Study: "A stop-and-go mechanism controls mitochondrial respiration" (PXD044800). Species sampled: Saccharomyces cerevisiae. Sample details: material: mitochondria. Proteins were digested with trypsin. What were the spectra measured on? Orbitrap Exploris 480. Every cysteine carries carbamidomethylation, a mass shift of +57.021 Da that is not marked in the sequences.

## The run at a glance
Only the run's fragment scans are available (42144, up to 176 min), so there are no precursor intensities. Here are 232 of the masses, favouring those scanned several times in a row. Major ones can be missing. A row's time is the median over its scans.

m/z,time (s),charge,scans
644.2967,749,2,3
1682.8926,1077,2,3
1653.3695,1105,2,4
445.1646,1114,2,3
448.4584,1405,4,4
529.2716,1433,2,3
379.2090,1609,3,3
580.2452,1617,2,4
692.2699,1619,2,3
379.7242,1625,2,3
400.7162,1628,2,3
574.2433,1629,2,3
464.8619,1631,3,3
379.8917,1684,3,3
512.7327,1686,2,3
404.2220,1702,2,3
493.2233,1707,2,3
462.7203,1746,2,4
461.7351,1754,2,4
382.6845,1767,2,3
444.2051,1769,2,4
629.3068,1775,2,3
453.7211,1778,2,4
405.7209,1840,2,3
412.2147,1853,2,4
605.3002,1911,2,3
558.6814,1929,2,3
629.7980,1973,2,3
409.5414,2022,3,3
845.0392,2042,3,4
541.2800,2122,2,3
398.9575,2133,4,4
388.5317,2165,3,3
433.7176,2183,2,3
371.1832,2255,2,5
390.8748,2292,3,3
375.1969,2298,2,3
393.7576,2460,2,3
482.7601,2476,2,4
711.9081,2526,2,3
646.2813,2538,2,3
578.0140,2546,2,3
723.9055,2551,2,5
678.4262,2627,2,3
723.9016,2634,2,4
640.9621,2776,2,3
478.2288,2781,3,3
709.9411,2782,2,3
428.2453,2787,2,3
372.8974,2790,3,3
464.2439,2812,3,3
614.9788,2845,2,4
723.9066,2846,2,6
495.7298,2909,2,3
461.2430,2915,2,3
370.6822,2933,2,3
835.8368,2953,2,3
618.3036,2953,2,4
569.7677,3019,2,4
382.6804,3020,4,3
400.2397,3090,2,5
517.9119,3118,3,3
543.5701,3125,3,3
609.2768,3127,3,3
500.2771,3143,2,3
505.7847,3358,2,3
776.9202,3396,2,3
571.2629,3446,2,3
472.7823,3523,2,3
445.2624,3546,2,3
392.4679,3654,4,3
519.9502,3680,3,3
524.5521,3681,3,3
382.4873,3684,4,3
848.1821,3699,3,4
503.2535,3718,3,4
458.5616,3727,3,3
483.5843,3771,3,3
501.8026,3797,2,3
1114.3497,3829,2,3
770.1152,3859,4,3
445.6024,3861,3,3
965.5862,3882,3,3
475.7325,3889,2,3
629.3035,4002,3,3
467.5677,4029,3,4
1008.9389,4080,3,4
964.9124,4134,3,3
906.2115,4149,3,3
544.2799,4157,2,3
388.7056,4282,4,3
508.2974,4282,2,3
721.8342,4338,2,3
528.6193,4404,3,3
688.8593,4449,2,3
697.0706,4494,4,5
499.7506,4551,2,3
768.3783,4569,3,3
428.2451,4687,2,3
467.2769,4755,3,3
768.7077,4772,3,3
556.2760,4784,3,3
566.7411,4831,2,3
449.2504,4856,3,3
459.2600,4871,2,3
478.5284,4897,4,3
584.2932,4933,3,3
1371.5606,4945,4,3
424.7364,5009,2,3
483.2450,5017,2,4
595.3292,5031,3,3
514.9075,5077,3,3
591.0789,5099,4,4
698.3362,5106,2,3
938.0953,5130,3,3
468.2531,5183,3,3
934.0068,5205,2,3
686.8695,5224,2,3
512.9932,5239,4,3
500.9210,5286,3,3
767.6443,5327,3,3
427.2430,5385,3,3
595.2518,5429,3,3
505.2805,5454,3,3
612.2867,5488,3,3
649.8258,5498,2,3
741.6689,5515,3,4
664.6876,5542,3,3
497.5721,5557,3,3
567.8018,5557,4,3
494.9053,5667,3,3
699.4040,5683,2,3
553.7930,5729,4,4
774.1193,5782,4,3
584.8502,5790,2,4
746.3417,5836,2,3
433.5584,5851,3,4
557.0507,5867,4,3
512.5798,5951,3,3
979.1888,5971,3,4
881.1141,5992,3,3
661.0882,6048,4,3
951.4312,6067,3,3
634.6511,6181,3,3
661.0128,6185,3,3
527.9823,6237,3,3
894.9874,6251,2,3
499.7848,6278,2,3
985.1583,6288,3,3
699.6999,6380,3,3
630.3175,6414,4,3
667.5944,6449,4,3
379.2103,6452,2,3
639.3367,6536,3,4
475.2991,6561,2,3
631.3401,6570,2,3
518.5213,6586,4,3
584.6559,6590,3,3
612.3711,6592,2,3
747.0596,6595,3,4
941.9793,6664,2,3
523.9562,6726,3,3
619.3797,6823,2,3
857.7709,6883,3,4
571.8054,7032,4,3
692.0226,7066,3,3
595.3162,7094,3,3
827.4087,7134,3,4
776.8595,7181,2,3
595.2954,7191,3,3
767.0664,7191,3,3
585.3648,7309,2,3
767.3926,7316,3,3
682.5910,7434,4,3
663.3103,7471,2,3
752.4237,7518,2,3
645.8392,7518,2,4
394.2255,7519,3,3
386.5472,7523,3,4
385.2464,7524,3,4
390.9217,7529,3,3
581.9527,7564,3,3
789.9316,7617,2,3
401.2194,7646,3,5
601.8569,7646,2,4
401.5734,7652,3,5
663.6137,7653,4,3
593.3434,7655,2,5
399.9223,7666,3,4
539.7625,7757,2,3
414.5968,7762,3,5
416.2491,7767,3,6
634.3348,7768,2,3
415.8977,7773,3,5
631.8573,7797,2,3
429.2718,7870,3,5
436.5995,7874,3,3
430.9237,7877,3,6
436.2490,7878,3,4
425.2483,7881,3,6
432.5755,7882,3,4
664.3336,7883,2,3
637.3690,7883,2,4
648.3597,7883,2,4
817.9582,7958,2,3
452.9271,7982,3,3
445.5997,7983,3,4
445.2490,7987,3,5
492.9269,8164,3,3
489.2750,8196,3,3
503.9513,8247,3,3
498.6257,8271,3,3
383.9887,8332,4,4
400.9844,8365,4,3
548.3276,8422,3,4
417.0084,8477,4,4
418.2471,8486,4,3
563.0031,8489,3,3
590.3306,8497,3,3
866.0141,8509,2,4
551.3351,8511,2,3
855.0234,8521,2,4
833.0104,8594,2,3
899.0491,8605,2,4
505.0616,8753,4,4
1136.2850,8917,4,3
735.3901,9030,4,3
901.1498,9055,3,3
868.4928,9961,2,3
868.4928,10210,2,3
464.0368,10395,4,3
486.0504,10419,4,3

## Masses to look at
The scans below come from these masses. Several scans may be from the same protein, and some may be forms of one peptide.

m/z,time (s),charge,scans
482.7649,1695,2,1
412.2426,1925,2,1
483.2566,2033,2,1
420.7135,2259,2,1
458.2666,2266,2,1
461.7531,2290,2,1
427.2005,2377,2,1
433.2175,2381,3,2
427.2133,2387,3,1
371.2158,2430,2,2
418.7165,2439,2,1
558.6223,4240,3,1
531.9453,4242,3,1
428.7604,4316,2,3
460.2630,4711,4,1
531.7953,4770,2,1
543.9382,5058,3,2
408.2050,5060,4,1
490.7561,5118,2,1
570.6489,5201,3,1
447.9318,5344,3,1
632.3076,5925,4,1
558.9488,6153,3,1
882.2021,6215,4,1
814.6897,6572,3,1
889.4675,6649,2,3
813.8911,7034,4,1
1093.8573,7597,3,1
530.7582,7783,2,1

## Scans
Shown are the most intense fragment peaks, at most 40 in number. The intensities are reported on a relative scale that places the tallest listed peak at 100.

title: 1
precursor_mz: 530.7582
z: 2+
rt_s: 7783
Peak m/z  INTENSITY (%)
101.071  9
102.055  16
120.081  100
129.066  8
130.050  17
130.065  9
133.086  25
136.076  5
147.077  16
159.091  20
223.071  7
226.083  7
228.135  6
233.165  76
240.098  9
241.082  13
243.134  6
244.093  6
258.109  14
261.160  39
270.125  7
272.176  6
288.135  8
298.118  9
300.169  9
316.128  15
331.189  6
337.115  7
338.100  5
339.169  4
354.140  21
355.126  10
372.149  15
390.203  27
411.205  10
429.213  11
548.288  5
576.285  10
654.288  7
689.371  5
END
Interpreted peaks:
147.077 y1 +Q
258.109 y2 +E(-h2o)
372.149 y3 +N
261.160 b2 +FL
390.203 b3 +E
576.285 b4 +W
689.371 b5 +L
129.066 y1-18
130.050 y1-17
240.098 y2-18
241.082 y2-17
354.140 y3-18
355.126 y3-17
654.288 y5-17
233.165 a2
548.288 a4
226.083 NE(-h2o) internal
228.135 LN internal
243.134 LE internal
272.176 WL-28 internal
288.135 EW-28 internal
298.118 EW-18 internal
300.169 WL internal
316.128 EW internal
339.169 LNE(-h2o) internal
411.205 LEW-18 internal
429.213 LEW internal
101.071 imm(Q)
102.055 imm(E)
120.081 imm(F)
159.091 imm(W)
Sequence: FLEWLNE(-h2o)Q - 90%
Protein: Cytochrome c oxidase subunit 2 (COX2, P00410)

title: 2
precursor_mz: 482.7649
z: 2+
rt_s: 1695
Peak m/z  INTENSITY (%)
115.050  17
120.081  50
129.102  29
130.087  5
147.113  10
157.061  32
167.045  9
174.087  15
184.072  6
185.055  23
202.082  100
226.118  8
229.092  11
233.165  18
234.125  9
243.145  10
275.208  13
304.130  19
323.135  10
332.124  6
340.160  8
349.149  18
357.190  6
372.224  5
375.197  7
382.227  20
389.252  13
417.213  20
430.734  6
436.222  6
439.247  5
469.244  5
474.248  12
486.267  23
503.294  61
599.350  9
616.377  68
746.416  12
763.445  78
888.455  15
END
Interpreted peaks:
147.113 y1 +K
275.208 y2 +K
389.252 y3 +N
503.294 y4 +N
616.377 y5 +I
763.445 y6 +F
382.227 y6(2+)
439.247 y7(2+) +N
202.082 b2 +SN
349.149 b3 +F
129.102 y1-18
130.087 y1-17
372.224 y3-17
486.267 y4-17
599.350 y5-17
746.416 y6-17
430.734 y7-17(2+)
184.072 b2-18
185.055 b2-17
332.124 b3-17
174.087 a2
474.248 parent-17(2+)
229.092 NN internal
243.145 NK internal
357.190 NNK internal
120.081 imm(F)
Sequence: SNFINNKK - 99%
Protein: Mitochondrial inner membrane protein OXA1 (OXA1, P39952)

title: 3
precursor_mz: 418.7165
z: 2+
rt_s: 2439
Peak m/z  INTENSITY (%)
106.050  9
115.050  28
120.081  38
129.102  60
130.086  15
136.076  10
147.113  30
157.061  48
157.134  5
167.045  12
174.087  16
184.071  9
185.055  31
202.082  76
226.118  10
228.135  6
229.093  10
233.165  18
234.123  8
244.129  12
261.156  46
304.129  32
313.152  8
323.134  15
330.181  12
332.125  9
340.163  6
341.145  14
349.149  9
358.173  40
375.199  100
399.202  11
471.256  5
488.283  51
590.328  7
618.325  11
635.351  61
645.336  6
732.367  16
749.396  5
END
Compared with scan 2, the neutral mass is about 128.10 Da lighter. Shared peaks include that scan's b2, b3 and y1. Moved by the same mass: that scan's y3 to 261.156 (y2 here), y4 to 375.199 (y3 here), y5 to 488.283 (y4 here), y6 to 635.351 (y5 here).
Interpreted peaks:
147.113 y1 +K
261.156 y2 +N
375.199 y3 +N
488.283 y4 +I
635.351 y5 +F
749.396 y6 +N
202.082 b2 +SN
349.149 b3 +F
129.102 y1-18
130.086 y1-17
244.129 y2-17
358.173 y3-17
471.256 y4-17
618.325 y5-17
732.367 y6-17
184.071 b2-18
185.055 b2-17
332.125 b3-17
174.087 a2
228.135 IN internal
229.093 NN internal
120.081 imm(F)
Sequence: SNFINNK - 99%
Protein: Mitochondrial inner membrane protein OXA1 (OXA1, P39952)

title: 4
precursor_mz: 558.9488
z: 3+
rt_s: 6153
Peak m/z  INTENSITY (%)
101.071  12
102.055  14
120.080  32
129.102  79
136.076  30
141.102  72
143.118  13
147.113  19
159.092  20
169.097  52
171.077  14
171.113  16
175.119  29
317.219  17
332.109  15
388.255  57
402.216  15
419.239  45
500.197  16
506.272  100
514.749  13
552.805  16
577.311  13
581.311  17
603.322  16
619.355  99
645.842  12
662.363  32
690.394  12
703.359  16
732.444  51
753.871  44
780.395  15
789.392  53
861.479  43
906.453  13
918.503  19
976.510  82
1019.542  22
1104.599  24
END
Interpreted peaks:
175.119 y1 +R
419.239 y3 +PF
506.272 y4 +S
619.355 y5 +L
732.444 y6 +L
861.479 y7 +E
976.510 y8 +D
1104.599 y9 +K
552.805 y9(2+)
645.842 y11(2+) +DA
703.359 y12(2+) +D
753.871 y13(2+) +T
789.392 y14(2+) +A
169.097 b2 +PA
500.197 b5 +TDD
402.216 y3-17
780.395 y14-18(2+)
141.102 a2
332.109 TDD internal
102.055 imm(E)
120.080 imm(F)
Sequence: PATDDAKDELLSPFR - 99%
Protein: Altered inheritance of mitochondria protein 19, mitochondrial (AIM19, P40502)

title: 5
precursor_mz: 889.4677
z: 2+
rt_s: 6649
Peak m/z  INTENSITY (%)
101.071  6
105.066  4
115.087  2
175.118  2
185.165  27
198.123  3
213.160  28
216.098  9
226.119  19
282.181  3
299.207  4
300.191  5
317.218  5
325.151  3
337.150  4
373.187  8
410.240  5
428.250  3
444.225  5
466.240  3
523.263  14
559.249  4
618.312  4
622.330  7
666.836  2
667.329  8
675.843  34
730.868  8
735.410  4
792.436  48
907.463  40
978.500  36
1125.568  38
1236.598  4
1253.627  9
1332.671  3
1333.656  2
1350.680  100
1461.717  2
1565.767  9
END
Interpreted peaks: no ion series assigned
Sequence: no confident match

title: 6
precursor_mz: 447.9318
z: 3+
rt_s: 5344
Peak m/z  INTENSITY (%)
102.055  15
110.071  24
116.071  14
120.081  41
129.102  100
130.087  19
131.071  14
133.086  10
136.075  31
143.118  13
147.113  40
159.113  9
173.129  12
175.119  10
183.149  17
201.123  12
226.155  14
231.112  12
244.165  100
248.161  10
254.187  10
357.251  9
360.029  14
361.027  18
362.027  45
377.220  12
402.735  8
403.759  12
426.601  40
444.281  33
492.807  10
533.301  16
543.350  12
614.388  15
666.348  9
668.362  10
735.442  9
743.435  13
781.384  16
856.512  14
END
Interpreted peaks:
147.113 y1 +K
244.165 y2 +P
357.251 y3 +L
444.281 y4 +S
543.350 y5 +V
614.388 y6 +A
743.435 y7 +E
856.512 y8 +I
492.807 y9(2+) +K
129.102 y1-18
130.087 y1-17
226.155 y2-18
735.442 b7-64
426.601 parent-64(3+)
102.055 imm(E)
Sequence: M(ox)PIKIEAVSLPK - 95%
Protein: Cytochrome c oxidase subunit 2 (COX2, P00410)

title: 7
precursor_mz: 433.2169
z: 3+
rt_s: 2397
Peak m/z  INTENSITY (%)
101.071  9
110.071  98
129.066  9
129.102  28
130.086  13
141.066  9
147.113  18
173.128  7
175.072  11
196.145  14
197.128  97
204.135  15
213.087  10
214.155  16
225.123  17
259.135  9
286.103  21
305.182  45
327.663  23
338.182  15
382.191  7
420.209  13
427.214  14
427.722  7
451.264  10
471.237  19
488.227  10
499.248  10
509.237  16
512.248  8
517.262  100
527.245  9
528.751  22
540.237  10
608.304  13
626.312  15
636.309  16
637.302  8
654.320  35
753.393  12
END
Interpreted peaks:
147.113 y1 +K
204.135 y2 +G
305.182 y3 +T
420.209 y4 +D
517.262 y5 +P
259.135 y5(2+)
654.320 y6 +H
327.663 y6(2+)
753.393 y7 +V
427.722 y8(2+) +T
471.237 y9(2+) +S
528.751 y10(2+) +D
129.102 y1-18
130.086 y1-17
499.248 y5-18
636.309 y6-18
225.123 b2-17
527.245 b5-18
626.312 b6-18
382.191 b7-18(2+)
488.227 b9-18(2+)
101.071 a1
214.155 a2
427.214 parent-18(3+)
213.087 PD internal
338.182 TVH internal
110.071 imm(H)
Sequence: QLDSTVHPDTGK - 99%
Protein: Sideroflexin FSF1 (FSF1, Q12029)

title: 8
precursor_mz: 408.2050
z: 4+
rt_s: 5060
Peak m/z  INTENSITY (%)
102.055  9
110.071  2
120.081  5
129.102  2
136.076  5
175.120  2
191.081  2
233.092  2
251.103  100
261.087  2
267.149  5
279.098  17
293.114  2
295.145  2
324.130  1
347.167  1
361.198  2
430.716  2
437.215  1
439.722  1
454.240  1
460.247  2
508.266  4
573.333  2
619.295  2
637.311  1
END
Interpreted peaks:
175.120 y1 +R
361.198 y2 +W
508.266 y3 +F
637.311 y4 +E
324.130 b3 +HGE
437.215 b4 +L
619.295 y4-18
439.722 b8-18(2+)
102.055 imm(E)
110.071 imm(H)
120.081 imm(F)
Sequence: HGELKETTPEFWR - 90%
Protein: Sideroflexin FSF1 (FSF1, Q12029)

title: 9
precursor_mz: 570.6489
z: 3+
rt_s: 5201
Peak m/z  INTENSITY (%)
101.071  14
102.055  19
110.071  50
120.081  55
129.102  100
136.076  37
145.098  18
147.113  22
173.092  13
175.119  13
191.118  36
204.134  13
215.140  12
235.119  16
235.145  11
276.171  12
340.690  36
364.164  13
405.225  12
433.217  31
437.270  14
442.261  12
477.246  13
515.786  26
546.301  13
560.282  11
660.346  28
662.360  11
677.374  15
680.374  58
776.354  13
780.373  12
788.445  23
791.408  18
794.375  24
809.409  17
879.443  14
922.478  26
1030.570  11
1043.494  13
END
Interpreted peaks:
147.113 y1 +K
204.134 y2 +G
680.374 y6
340.690 y6(2+)
809.409 y7 +E
433.217 b4
546.301 b5 +L
660.346 b6 +N
788.445 b7 +K
1030.570 b9 +LE
515.786 b9(2+)
129.102 y1-18
662.360 y6-18
791.408 y7-18
442.261 b8-18(2+)
405.225 a4
477.246 PELH internal
101.071 imm(Q)
102.055 imm(E)
110.071 imm(H)
Sequence: (pyro)-QAIHLNKLEPELHGK - 99%
Protein: Sideroflexin FSF1 (FSF1, Q12029)

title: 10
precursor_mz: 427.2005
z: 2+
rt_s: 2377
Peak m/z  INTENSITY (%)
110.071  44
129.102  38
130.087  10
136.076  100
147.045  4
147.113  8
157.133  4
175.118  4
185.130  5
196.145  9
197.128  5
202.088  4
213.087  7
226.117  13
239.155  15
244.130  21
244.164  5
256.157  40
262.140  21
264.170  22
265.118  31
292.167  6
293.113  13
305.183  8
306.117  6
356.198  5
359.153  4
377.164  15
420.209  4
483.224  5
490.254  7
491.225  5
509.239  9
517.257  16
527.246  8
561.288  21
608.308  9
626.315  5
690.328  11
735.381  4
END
Interpreted peaks:
262.140 y2 +KD
377.164 y3 +D
490.254 y4 +L
561.288 y5 +A
690.328 y6 +E
293.113 b2 +YE
244.130 y2-18
359.153 y3-18
265.118 a2
157.133 AL-28 internal
185.130 AL internal
136.076 imm(Y)
Sequence: YEALDKD - 99%
Protein: Protein CBP3, mitochondrial (CBP3, P21560)

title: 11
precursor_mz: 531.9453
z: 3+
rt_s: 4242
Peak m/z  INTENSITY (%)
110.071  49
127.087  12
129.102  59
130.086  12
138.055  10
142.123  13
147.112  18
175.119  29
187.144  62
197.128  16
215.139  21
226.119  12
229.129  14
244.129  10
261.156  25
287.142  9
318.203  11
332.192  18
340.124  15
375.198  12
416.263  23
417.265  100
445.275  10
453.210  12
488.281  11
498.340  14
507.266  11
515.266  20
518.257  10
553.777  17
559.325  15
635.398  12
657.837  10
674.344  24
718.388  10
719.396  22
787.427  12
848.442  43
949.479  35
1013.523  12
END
Interpreted peaks:
147.112 y1 +K
261.156 y2 +N
375.198 y3 +N
488.281 y4 +L
674.344 y6 +DA
787.427 y7 +L
1013.523 y9 +PE
507.266 y9(2+)
340.124 b3 +N(deam)SH
453.210 b4 +I
518.257 b9(2+)
553.777 b10(2+) +A
129.102 y1-18
130.086 y1-17
244.129 y2-17
110.071 imm(H)
Sequence: N(deam)SHIKPELDALNNK - 95%
Protein: Mitochondrial inner membrane protein OXA1 (OXA1, P39952)

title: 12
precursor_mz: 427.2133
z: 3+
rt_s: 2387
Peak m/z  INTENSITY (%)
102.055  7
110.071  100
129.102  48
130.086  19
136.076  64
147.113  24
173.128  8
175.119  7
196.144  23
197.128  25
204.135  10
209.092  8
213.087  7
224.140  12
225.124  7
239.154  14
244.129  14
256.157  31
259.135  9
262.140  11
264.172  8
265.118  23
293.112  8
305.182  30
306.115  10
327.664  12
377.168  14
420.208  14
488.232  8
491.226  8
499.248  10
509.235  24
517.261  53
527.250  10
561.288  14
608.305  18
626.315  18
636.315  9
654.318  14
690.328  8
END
Interpreted peaks:
147.113 y1 +K
204.135 y2 +G
305.182 y3 +T
420.208 y4 +D
517.261 y5 +P
259.135 y5(2+)
654.318 y6 +H
327.664 y6(2+)
527.250 b5
626.315 b6 +V
488.232 b9(2+) +HPD
129.102 y1-18
130.086 y1-17
499.248 y5-18
636.315 y6-18
224.140 b2-18
225.124 b2-17
509.235 b5-18
608.305 b6-18
213.087 PD internal
110.071 imm(H)
Sequence: QLD(-h2o)STVHPDTGK - 35% or QLDST(-h2o)VHPDTGK - 25% or QLDS(-h2o)TVHPDTGK - 25%
The site of the modification is ambiguous.
Protein: Sideroflexin FSF1 (FSF1, Q12029)

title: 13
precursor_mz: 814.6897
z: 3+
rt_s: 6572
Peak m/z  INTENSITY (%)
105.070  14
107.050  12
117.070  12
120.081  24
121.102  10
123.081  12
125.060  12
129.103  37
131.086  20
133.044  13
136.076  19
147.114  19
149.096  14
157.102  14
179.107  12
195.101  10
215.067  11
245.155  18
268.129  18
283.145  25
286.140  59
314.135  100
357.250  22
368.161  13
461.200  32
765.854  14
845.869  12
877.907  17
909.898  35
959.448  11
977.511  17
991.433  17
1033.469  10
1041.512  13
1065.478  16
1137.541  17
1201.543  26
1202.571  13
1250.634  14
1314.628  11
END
Interpreted peaks:
147.114 y1 +K
357.250 y3 +PI
1041.512 y10
1201.543 y11 +C
1314.628 y12 +L
765.854 y14(2+) +SE
845.869 y15(2+) +C
909.898 y17(2+) +GA
991.433 y18(2+) +Y
215.067 b2 +(fo)-EG
314.135 b3 +V
461.200 b4 +F
129.103 y1-18
977.511 y10-64
1137.541 y11-64
1250.634 y12-64
286.140 a3
368.161 FYG internal
120.081 imm(F)
133.044 imm(C(cam))
136.076 imm(Y)
Sequence: (fo)-EGVFYGACSELCGTGHANM(ox)PIK - 85%
Protein: Cytochrome c oxidase subunit 2 (COX2, P00410)

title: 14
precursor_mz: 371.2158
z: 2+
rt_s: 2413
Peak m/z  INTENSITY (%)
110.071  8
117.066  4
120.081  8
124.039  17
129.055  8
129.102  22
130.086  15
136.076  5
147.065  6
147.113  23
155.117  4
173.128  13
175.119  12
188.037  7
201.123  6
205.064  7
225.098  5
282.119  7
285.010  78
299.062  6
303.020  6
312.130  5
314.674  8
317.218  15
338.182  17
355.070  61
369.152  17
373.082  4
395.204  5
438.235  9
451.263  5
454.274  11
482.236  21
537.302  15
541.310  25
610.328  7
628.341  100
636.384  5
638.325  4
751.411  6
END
Interpreted peaks:
147.113 y1 +K
317.218 y3 +GI
454.274 y4 +H
541.310 y5 +S
628.341 y6 +S
314.674 y6(2+)
201.123 b2 +LS
482.236 b5 +SHG
129.102 y1-18
130.086 y1-17
610.328 y6-18
173.128 a2
225.098 SH internal
282.119 SHG internal
312.130 SSH internal
369.152 SSHG internal
395.204 SHGI internal
110.071 imm(H)
Sequence: LSSHGIK - 99%
Protein: Mitochondrial inner membrane protein OXA1 (OXA1, P39952)

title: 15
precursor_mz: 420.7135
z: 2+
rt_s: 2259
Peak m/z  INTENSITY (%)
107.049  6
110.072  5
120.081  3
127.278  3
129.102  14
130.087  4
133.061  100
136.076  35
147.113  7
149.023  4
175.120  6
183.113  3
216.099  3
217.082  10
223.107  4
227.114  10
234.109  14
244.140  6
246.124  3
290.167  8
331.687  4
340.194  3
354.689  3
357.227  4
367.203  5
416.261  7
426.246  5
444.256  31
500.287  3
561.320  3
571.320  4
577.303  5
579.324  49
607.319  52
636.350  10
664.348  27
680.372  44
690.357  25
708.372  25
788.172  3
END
Interpreted peaks:
133.061 y1 +N
234.109 y2 +T
244.140 b2 +SR
357.227 b3 +L
444.256 b4 +S
607.319 b5 +Y
708.372 b6 +T
354.689 b6(2+)
216.099 y2-18
217.082 y2-17
227.114 b2-17
340.194 b3-17
426.246 b4-18
690.357 b6-18
416.261 a4
579.324 a5
680.372 a6
136.076 imm(Y)
Sequence: SRLSYTN - 98%
Protein: Protein CBP3, mitochondrial (CBP3, P21560)

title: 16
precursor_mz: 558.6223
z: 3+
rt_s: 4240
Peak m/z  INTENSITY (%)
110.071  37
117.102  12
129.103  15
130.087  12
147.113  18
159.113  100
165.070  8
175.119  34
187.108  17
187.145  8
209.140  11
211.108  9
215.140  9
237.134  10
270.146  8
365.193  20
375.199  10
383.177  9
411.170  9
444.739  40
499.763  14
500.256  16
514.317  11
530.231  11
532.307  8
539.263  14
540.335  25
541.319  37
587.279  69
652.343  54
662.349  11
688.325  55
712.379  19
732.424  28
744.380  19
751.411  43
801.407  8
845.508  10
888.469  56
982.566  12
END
Interpreted peaks:
147.113 y1 +K
159.113 y3(2+) +AV
532.307 y5 +TN
732.424 y7 +SL
845.508 y8 +I
982.566 y9 +H
744.380 y13(2+)
187.108 b2 +SV
129.103 y1-18
130.087 y1-17
662.349 y12-17(2+)
712.379 y13-64(2+)
270.146 b3-64
110.071 imm(H)
Sequence: SVM(ox)QTEHISLTNAVK - 99%
Protein: Mitochondrial ornithine transporter 1 (ORT1, Q12375)

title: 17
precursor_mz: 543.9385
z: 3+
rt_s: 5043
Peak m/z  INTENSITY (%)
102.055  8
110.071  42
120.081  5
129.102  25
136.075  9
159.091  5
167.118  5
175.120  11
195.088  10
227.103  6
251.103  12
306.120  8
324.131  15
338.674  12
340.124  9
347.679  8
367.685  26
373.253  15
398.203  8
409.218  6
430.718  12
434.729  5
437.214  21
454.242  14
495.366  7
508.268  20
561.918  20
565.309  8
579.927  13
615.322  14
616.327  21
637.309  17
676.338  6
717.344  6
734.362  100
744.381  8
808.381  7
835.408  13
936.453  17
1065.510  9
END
Same neutral mass as scan 8, in a different charge state and at about the same time. The peaks in common include that scan's b3, b4, y1, y3 and y4.
Interpreted peaks:
175.120 y1 +R
508.268 y3 +FW
637.309 y4 +E
734.362 y5 +P
367.685 y5(2+)
835.408 y6 +T
936.453 y7 +T
195.088 b2 +HG
324.131 b3 +E
437.214 b4 +L
565.309 b5 +K
347.679 b6(2+) +E
398.203 b7(2+) +T
306.120 b3-18
676.338 b6-18
338.674 b6-18(2+)
409.218 a4
227.103 PE internal
102.055 imm(E)
110.071 imm(H)
120.081 imm(F)
159.091 imm(W)
Sequence: HGELKETTPEFWR - 99%
Protein: Sideroflexin FSF1 (FSF1, Q12029)

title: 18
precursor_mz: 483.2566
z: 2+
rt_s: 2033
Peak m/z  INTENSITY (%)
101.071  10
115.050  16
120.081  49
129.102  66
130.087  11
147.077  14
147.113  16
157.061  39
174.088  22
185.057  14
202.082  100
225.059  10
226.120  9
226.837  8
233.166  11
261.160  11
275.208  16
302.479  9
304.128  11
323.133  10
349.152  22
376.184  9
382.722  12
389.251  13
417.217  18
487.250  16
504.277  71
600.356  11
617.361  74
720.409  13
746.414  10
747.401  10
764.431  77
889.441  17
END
Relative to scan 2, the neutral mass is about 0.98 Da heavier. Recurring here: scan 2's b2, b3, y1, y2 and y3. Shifted by that mass, divided by the ion's charge: that scan's y4 to 504.277, y5 to 617.361, y6 to 764.431, y6(2+) to 382.722.
Interpreted peaks:
147.113 y1 +K
275.208 y2 +K
389.251 y3 +N
504.277 y4 +N(deam)
617.361 y5 +I
764.431 y6 +F
382.722 y6(2+)
202.082 b2 +SN
349.152 b3 +F
129.102 y1-18
130.087 y1-17
487.250 y4-17
747.401 y6-17
185.057 b2-17
174.088 a2
233.166 FI-28 internal
261.160 FI internal
120.081 imm(F)
Sequence: SNFIN(deam)NKK - 90% or SNFINN(deam)KK - 5%
The site of the modification is ambiguous.
Protein: Mitochondrial inner membrane protein OXA1 (OXA1, P39952)

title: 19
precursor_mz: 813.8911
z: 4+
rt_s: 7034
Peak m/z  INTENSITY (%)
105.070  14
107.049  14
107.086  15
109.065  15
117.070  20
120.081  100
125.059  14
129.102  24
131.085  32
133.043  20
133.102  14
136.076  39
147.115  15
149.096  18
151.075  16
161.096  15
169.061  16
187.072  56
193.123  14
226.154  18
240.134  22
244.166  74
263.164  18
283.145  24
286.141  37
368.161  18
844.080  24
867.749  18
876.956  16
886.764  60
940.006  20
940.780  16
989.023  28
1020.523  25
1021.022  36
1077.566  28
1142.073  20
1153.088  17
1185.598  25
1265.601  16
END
Interpreted peaks:
147.115 y1 +K
244.166 y2 +P
1020.523 y19(2+)
940.780 y26(3+)
187.072 b2 +EG
286.141 b3 +V
129.102 y1-18
226.154 y2-18
169.061 b2-18
368.161 FYG internal
120.081 imm(F)
133.043 imm(C(cam))
136.076 imm(Y)
1021.022 y19(2+) isotope
Sequence: EGVFYGACSELCGTGHAN(deam)M(ox)PIKIEAVSLPK - 35% or EGVFYGACSELCGTGHANM(ox)PIKIEAVSLPK isolated at M+1 - 10%
The extra dalton could be deamidation or an isotope peak.
Protein: Cytochrome c oxidase subunit 2 (COX2, P00410), if the peptide is right

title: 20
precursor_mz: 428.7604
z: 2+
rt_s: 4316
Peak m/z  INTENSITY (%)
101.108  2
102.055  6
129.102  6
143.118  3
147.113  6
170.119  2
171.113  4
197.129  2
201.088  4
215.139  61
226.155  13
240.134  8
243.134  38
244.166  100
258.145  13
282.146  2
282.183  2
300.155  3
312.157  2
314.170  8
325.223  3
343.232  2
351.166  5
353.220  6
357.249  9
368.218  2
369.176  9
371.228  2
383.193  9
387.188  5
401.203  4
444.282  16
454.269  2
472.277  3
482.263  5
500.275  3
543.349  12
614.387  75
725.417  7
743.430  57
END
Relative to scan 6, this peptide measures about 485.27 Da lighter. Shared peaks include scan 6's y1, y2, y3, y4, y5, y6 and y7.
Interpreted peaks:
147.113 y1 +K
244.166 y2 +P
357.249 y3 +L
444.282 y4 +S
543.349 y5 +V
614.387 y6 +A
743.430 y7 +E
243.134 b2 +IE
314.170 b3 +A
500.275 b5 +VS
129.102 y1-18
226.155 y2-18
725.417 y7-18
482.263 b5-18
215.139 a2
472.277 a5
143.118 AV-28 internal
171.113 AV internal
201.088 EA internal
240.134 AVS-18 internal
258.145 AVS internal
282.146 EAV-18 internal
300.155 EAV internal
371.228 AVSL internal
387.188 EAVS internal
101.108 imm(K)
102.055 imm(E)
Sequence: IEAVSLPK - 99%
Protein: Cytochrome c oxidase subunit 2 (COX2, P00410)

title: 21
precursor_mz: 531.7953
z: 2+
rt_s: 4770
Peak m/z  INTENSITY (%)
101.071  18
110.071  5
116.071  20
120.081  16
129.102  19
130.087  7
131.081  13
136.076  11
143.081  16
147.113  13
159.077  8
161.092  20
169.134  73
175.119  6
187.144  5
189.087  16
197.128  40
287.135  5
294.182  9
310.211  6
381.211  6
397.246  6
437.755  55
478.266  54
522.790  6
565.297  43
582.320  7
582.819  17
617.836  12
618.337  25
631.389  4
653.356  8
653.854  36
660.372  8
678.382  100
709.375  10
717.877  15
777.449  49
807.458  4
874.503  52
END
Interpreted peaks:
147.113 y1 +K
294.182 y2 +F
381.211 y3 +S
478.266 y4 +P
565.297 y5 +S
678.382 y6 +L
777.449 y7 +V
874.503 y8 +P
437.755 y8(2+)
189.087 b2 +ST
129.102 y1-18
130.087 y1-17
660.372 y6-18
161.092 a2
522.790 parent-18(2+)
169.134 PV-28 internal
197.128 PV internal
310.211 PVL internal
397.246 PVLS internal
120.081 imm(F)
Sequence: STPVLSPSFK - 99%
Protein: Altered inheritance of mitochondria protein 19, mitochondrial (AIM19, P40502)

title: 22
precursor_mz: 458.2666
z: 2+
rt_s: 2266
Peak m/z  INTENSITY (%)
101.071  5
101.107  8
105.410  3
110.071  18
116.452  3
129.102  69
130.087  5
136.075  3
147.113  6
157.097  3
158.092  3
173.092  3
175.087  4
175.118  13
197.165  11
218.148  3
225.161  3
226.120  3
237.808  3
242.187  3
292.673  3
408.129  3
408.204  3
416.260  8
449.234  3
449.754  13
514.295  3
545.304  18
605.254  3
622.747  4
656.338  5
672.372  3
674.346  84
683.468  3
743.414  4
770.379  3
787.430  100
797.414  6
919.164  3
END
Interpreted peaks: no ion series assigned
Sequence: unassigned

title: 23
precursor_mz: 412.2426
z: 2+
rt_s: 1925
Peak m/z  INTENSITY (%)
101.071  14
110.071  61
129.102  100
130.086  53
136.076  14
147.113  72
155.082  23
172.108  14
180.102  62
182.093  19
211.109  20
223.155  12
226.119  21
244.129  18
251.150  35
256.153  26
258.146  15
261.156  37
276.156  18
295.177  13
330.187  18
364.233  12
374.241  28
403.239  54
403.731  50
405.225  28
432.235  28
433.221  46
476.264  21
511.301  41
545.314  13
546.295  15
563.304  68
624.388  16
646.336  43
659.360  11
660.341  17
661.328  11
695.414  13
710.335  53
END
Interpreted peaks:
147.113 y1 +K
261.156 y2 +N
374.241 y3 +L
511.301 y4 +H
256.153 y4(2+)
624.388 y5 +I
695.414 y6 +A
129.102 y1-18
130.086 y1-17
244.129 y2-17
182.093 b2-18
295.177 b3-18
432.235 b4-18
433.221 b4-17
659.360 b6-18
660.341 b6-17
330.187 b6-18(2+)
101.071 a1
172.108 a2
403.239 parent-18(2+)
403.731 parent-17(2+)
223.155 IH-28 internal
251.150 IH internal
364.233 IHL internal
110.071 imm(H)
Sequence: QAIHLNK - 99%
Protein: Sideroflexin FSF1 (FSF1, Q12029)

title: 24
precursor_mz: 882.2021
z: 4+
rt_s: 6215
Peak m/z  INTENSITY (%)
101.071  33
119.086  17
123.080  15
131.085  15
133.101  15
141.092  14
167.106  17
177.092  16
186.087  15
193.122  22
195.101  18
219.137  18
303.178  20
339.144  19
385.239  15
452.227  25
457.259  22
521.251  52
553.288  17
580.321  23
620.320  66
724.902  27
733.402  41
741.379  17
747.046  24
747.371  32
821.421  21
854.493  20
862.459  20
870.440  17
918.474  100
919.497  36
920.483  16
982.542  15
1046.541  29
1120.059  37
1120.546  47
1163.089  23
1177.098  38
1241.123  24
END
Interpreted peaks:
303.178 y2 +QR
521.251 y4 +AM(ox)
620.320 y5 +V
733.402 y6 +L
918.474 y8 +GQ
1046.541 y9 +Q
339.144 b3 +NSH
452.227 b4 +I
580.321 b5 +K
919.497 b8 +PEL
553.288 b10(2+) +DA
1120.059 b20(2+)
747.046 b20(3+)
982.542 y9-64
186.087 QG internal
101.071 imm(Q)
Sequence: NSHIKPELDALNNKLM(ox)STTDLQQGQLVAM(ox)QR - 90%
Protein: Mitochondrial inner membrane protein OXA1 (OXA1, P39952)

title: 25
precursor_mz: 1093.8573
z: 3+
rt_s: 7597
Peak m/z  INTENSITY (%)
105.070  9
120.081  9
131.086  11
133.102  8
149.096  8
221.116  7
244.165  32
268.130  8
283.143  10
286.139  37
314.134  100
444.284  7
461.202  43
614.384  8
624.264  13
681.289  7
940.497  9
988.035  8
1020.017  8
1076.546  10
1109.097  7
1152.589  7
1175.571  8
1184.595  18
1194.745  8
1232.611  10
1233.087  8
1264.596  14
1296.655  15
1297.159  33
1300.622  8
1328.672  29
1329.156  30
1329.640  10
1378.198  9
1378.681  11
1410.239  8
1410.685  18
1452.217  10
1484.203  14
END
Interpreted peaks:
244.165 y2 +PK
444.284 y4 +SL
614.384 y6 +AV
1194.745 y11
1020.017 y19(2+)
1076.546 y20(2+) +L
1184.595 y22(2+) +SE
1264.596 y23(2+) +C
1328.672 y25(2+) +GA
314.134 b3 +(fo)-EGV
461.202 b4 +F
624.264 b5 +Y
681.289 b6 +G
1232.611 y23-64(2+)
286.139 a3
120.081 imm(F)
Sequence: (fo)-EGVFYGACSELCGTGHANM(ox)PIKIEAVSLPK - 40%
Protein: Cytochrome c oxidase subunit 2 (COX2, P00410), if the peptide is right

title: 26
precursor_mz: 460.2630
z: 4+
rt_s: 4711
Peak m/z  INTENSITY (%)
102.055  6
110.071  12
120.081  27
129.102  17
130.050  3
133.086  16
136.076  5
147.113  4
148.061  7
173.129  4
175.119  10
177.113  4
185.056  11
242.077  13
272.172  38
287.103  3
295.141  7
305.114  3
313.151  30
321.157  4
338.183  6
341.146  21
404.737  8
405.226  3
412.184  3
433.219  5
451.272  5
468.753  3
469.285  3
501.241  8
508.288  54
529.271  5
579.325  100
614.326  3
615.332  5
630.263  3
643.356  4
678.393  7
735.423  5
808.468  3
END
Relative to scan 9, the neutral mass is about 128.10 Da heavier. The peaks in common include that scan's b4 and y1. Shifted by that mass, divided by the ion's charge: that scan's y6 to 808.468 (y7 here), y6(2+) to 404.737 (y7(2+) here).
Interpreted peaks:
147.113 y1 +K
469.285 y4 +HGK
808.468 y7 +PEL
404.737 y7(2+)
433.219 b4
129.102 y1-18
529.271 b5-17
405.226 a4
102.055 imm(E)
110.071 imm(H)
Sequence: (pyro)-QAIHLNKLEPELHGKK - 90%
Protein: Sideroflexin FSF1 (FSF1, Q12029)

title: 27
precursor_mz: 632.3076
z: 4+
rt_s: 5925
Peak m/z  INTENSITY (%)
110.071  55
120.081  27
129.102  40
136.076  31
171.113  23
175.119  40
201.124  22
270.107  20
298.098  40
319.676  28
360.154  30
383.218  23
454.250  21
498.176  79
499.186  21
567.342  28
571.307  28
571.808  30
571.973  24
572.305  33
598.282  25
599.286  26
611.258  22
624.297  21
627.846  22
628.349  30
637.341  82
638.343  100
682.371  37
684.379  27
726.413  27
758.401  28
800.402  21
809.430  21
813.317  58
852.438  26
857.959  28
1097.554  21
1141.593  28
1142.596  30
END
Interpreted peaks:
175.119 y1 +R
383.218 y3 +HA
454.250 y4 +A
567.342 y5 +L
682.371 y6 +D
1141.593 y10
571.307 y10(2+)
627.846 y11(2+) +L
684.379 y12(2+) +L
298.098 b2 +HC
498.176 b4 +AE
611.258 b5 +I
813.317 b7 +SD
270.107 a2
201.124 IS internal
110.071 imm(H)
571.808 y10(2+) isotope
572.305 y10(2+) 2nd isotope
628.349 y11(2+) isotope
1142.596 y10 isotope
Sequence: HCAEISDPTM(ox)LLTTEKDLAHAR isolated at M+1 - 98%
Protein: Sideroflexin FSF1 (FSF1, Q12029)

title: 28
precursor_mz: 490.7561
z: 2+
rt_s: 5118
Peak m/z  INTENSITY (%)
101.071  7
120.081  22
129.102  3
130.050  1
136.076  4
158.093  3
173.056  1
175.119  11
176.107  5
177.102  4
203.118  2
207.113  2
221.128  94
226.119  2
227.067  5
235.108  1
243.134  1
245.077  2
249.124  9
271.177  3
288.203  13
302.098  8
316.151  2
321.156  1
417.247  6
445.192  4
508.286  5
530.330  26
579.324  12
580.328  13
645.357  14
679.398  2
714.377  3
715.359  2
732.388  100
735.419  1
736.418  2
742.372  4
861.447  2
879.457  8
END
Interpreted peaks:
175.119 y1 +R
288.203 y2 +L
417.247 y3 +E
530.330 y4 +I
645.357 y5 +D
732.388 y6 +S
879.457 y7 +F
249.124 b2 +TF
158.093 y1-17
271.177 y2-17
714.377 y6-18
715.359 y6-17
861.447 y7-18
221.128 a2
207.113 FS-28 internal
235.108 FS internal
243.134 IE internal
316.151 SDI internal
445.192 SDIE internal
120.081 imm(F)
Sequence: TFSDIELR - 99%
Protein: Protein CBP3, mitochondrial (CBP3, P21560)

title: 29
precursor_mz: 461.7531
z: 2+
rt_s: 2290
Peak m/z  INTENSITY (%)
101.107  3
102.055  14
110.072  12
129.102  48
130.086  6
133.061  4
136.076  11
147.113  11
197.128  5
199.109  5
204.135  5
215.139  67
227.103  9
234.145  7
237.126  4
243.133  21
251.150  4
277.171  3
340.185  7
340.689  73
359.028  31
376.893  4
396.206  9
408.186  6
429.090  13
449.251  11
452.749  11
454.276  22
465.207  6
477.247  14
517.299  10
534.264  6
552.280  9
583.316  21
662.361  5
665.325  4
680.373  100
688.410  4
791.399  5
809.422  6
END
Relative to scan 9, this peptide measures about 787.43 Da lighter. The peaks in common include scan 9's y1, y2, y6, y6(2+) and y7. Shifted by that mass: scan 9's b9 to 243.133 (b2 here).
Interpreted peaks:
147.113 y1 +K
204.135 y2 +G
454.276 y4 +LH
583.316 y5 +E
680.373 y6 +P
340.689 y6(2+)
809.422 y7 +E
243.133 b2 +LE
340.185 b3 +P
129.102 y1-18
130.086 y1-17
662.361 y6-18
791.399 y7-18
396.206 y7-18(2+)
215.139 a2
452.749 parent-18(2+)
199.109 EP-28 internal
227.103 EP internal
251.150 LH internal
477.247 PELH internal
534.264 PELHG internal
101.107 imm(K)
102.055 imm(E)
110.072 imm(H)
Sequence: LEPELHGK - 99%
Protein: Sideroflexin FSF1 (FSF1, Q12029)

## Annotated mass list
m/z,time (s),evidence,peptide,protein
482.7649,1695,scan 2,SNFINNKK,OXA1
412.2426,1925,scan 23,QAIHLNK,FSF1
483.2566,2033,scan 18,SNFIN(deam)NKK (site uncertain),OXA1
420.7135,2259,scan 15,SRLSYTN,CBP3
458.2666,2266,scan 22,unassigned,-
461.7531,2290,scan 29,LEPELHGK,FSF1
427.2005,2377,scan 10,YEALDKD,CBP3
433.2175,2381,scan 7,QLDSTVHPDTGK,FSF1
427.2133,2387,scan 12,QLD(-h2o)STVHPDTGK (site uncertain),FSF1
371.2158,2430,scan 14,LSSHGIK,OXA1
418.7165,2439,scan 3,SNFINNK,OXA1
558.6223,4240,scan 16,SVM(ox)QTEHISLTNAVK,ORT1
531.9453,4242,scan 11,N(deam)SHIKPELDALNNK,OXA1
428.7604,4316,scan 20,IEAVSLPK,COX2
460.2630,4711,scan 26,(pyro)-QAIHLNKLEPELHGKK,FSF1
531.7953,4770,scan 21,STPVLSPSFK,AIM19
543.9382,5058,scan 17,HGELKETTPEFWR,FSF1
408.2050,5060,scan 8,HGELKETTPEFWR,FSF1
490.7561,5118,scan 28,TFSDIELR,CBP3
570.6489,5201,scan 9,(pyro)-QAIHLNKLEPELHGK,FSF1
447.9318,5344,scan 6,M(ox)PIKIEAVSLPK,COX2
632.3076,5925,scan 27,HCAEISDPTM(ox)LLTTEKDLAHAR isolated at M+1,FSF1
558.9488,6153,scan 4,PATDDAKDELLSPFR,AIM19
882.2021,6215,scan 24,NSHIKPELDALNNKLM(ox)STTDLQQGQLVAM(ox)QR,OXA1
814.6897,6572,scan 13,(fo)-EGVFYGACSELCGTGHANM(ox)PIK,COX2
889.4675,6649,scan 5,unassigned,-
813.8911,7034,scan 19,EGVFYGACSELCGTGHAN(deam)M(ox)PIKIEAVSLPK (only a guess),"COX2, if the peptide is right"
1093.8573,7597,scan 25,(fo)-EGVFYGACSELCGTGHANM(ox)PIKIEAVSLPK (only a guess),"COX2, if the peptide is right"
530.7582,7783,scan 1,FLEWLNE(-h2o)Q,COX2

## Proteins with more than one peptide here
- Scans 1, 6, 13 and 20: 4 peptides of Cytochrome c oxidase subunit 2 (COX2, P00410). These scans cover residues 214-251 of its 251 residues. Scans 19 and 25 may belong here too.
- Scans 2, 3, 11, 14, 18 and 24: 5 peptides of Mitochondrial inner membrane protein OXA1 (OXA1, P39952). These scans cover residues 157-187, 191-197 and 395-402 of its 402 residues.
- Scans 4 and 21: 2 peptides of Altered inheritance of mitochondria protein 19, mitochondrial (AIM19, P40502). These scans cover residues 5-19 and 40-49 of its 157 residues.
- Scans 7, 8, 9, 12, 17, 23, 26, 27 and 29: 7 peptides of Sideroflexin FSF1 (FSF1, Q12029). These scans cover residues 27-48, 56-68, 72-83 and 296-311 of its 327 residues.
- Scans 10, 15 and 28: 3 peptides of Protein CBP3, mitochondrial (CBP3, P21560). These scans cover residues 190-197, 314-320 and 329-335 of its 335 residues.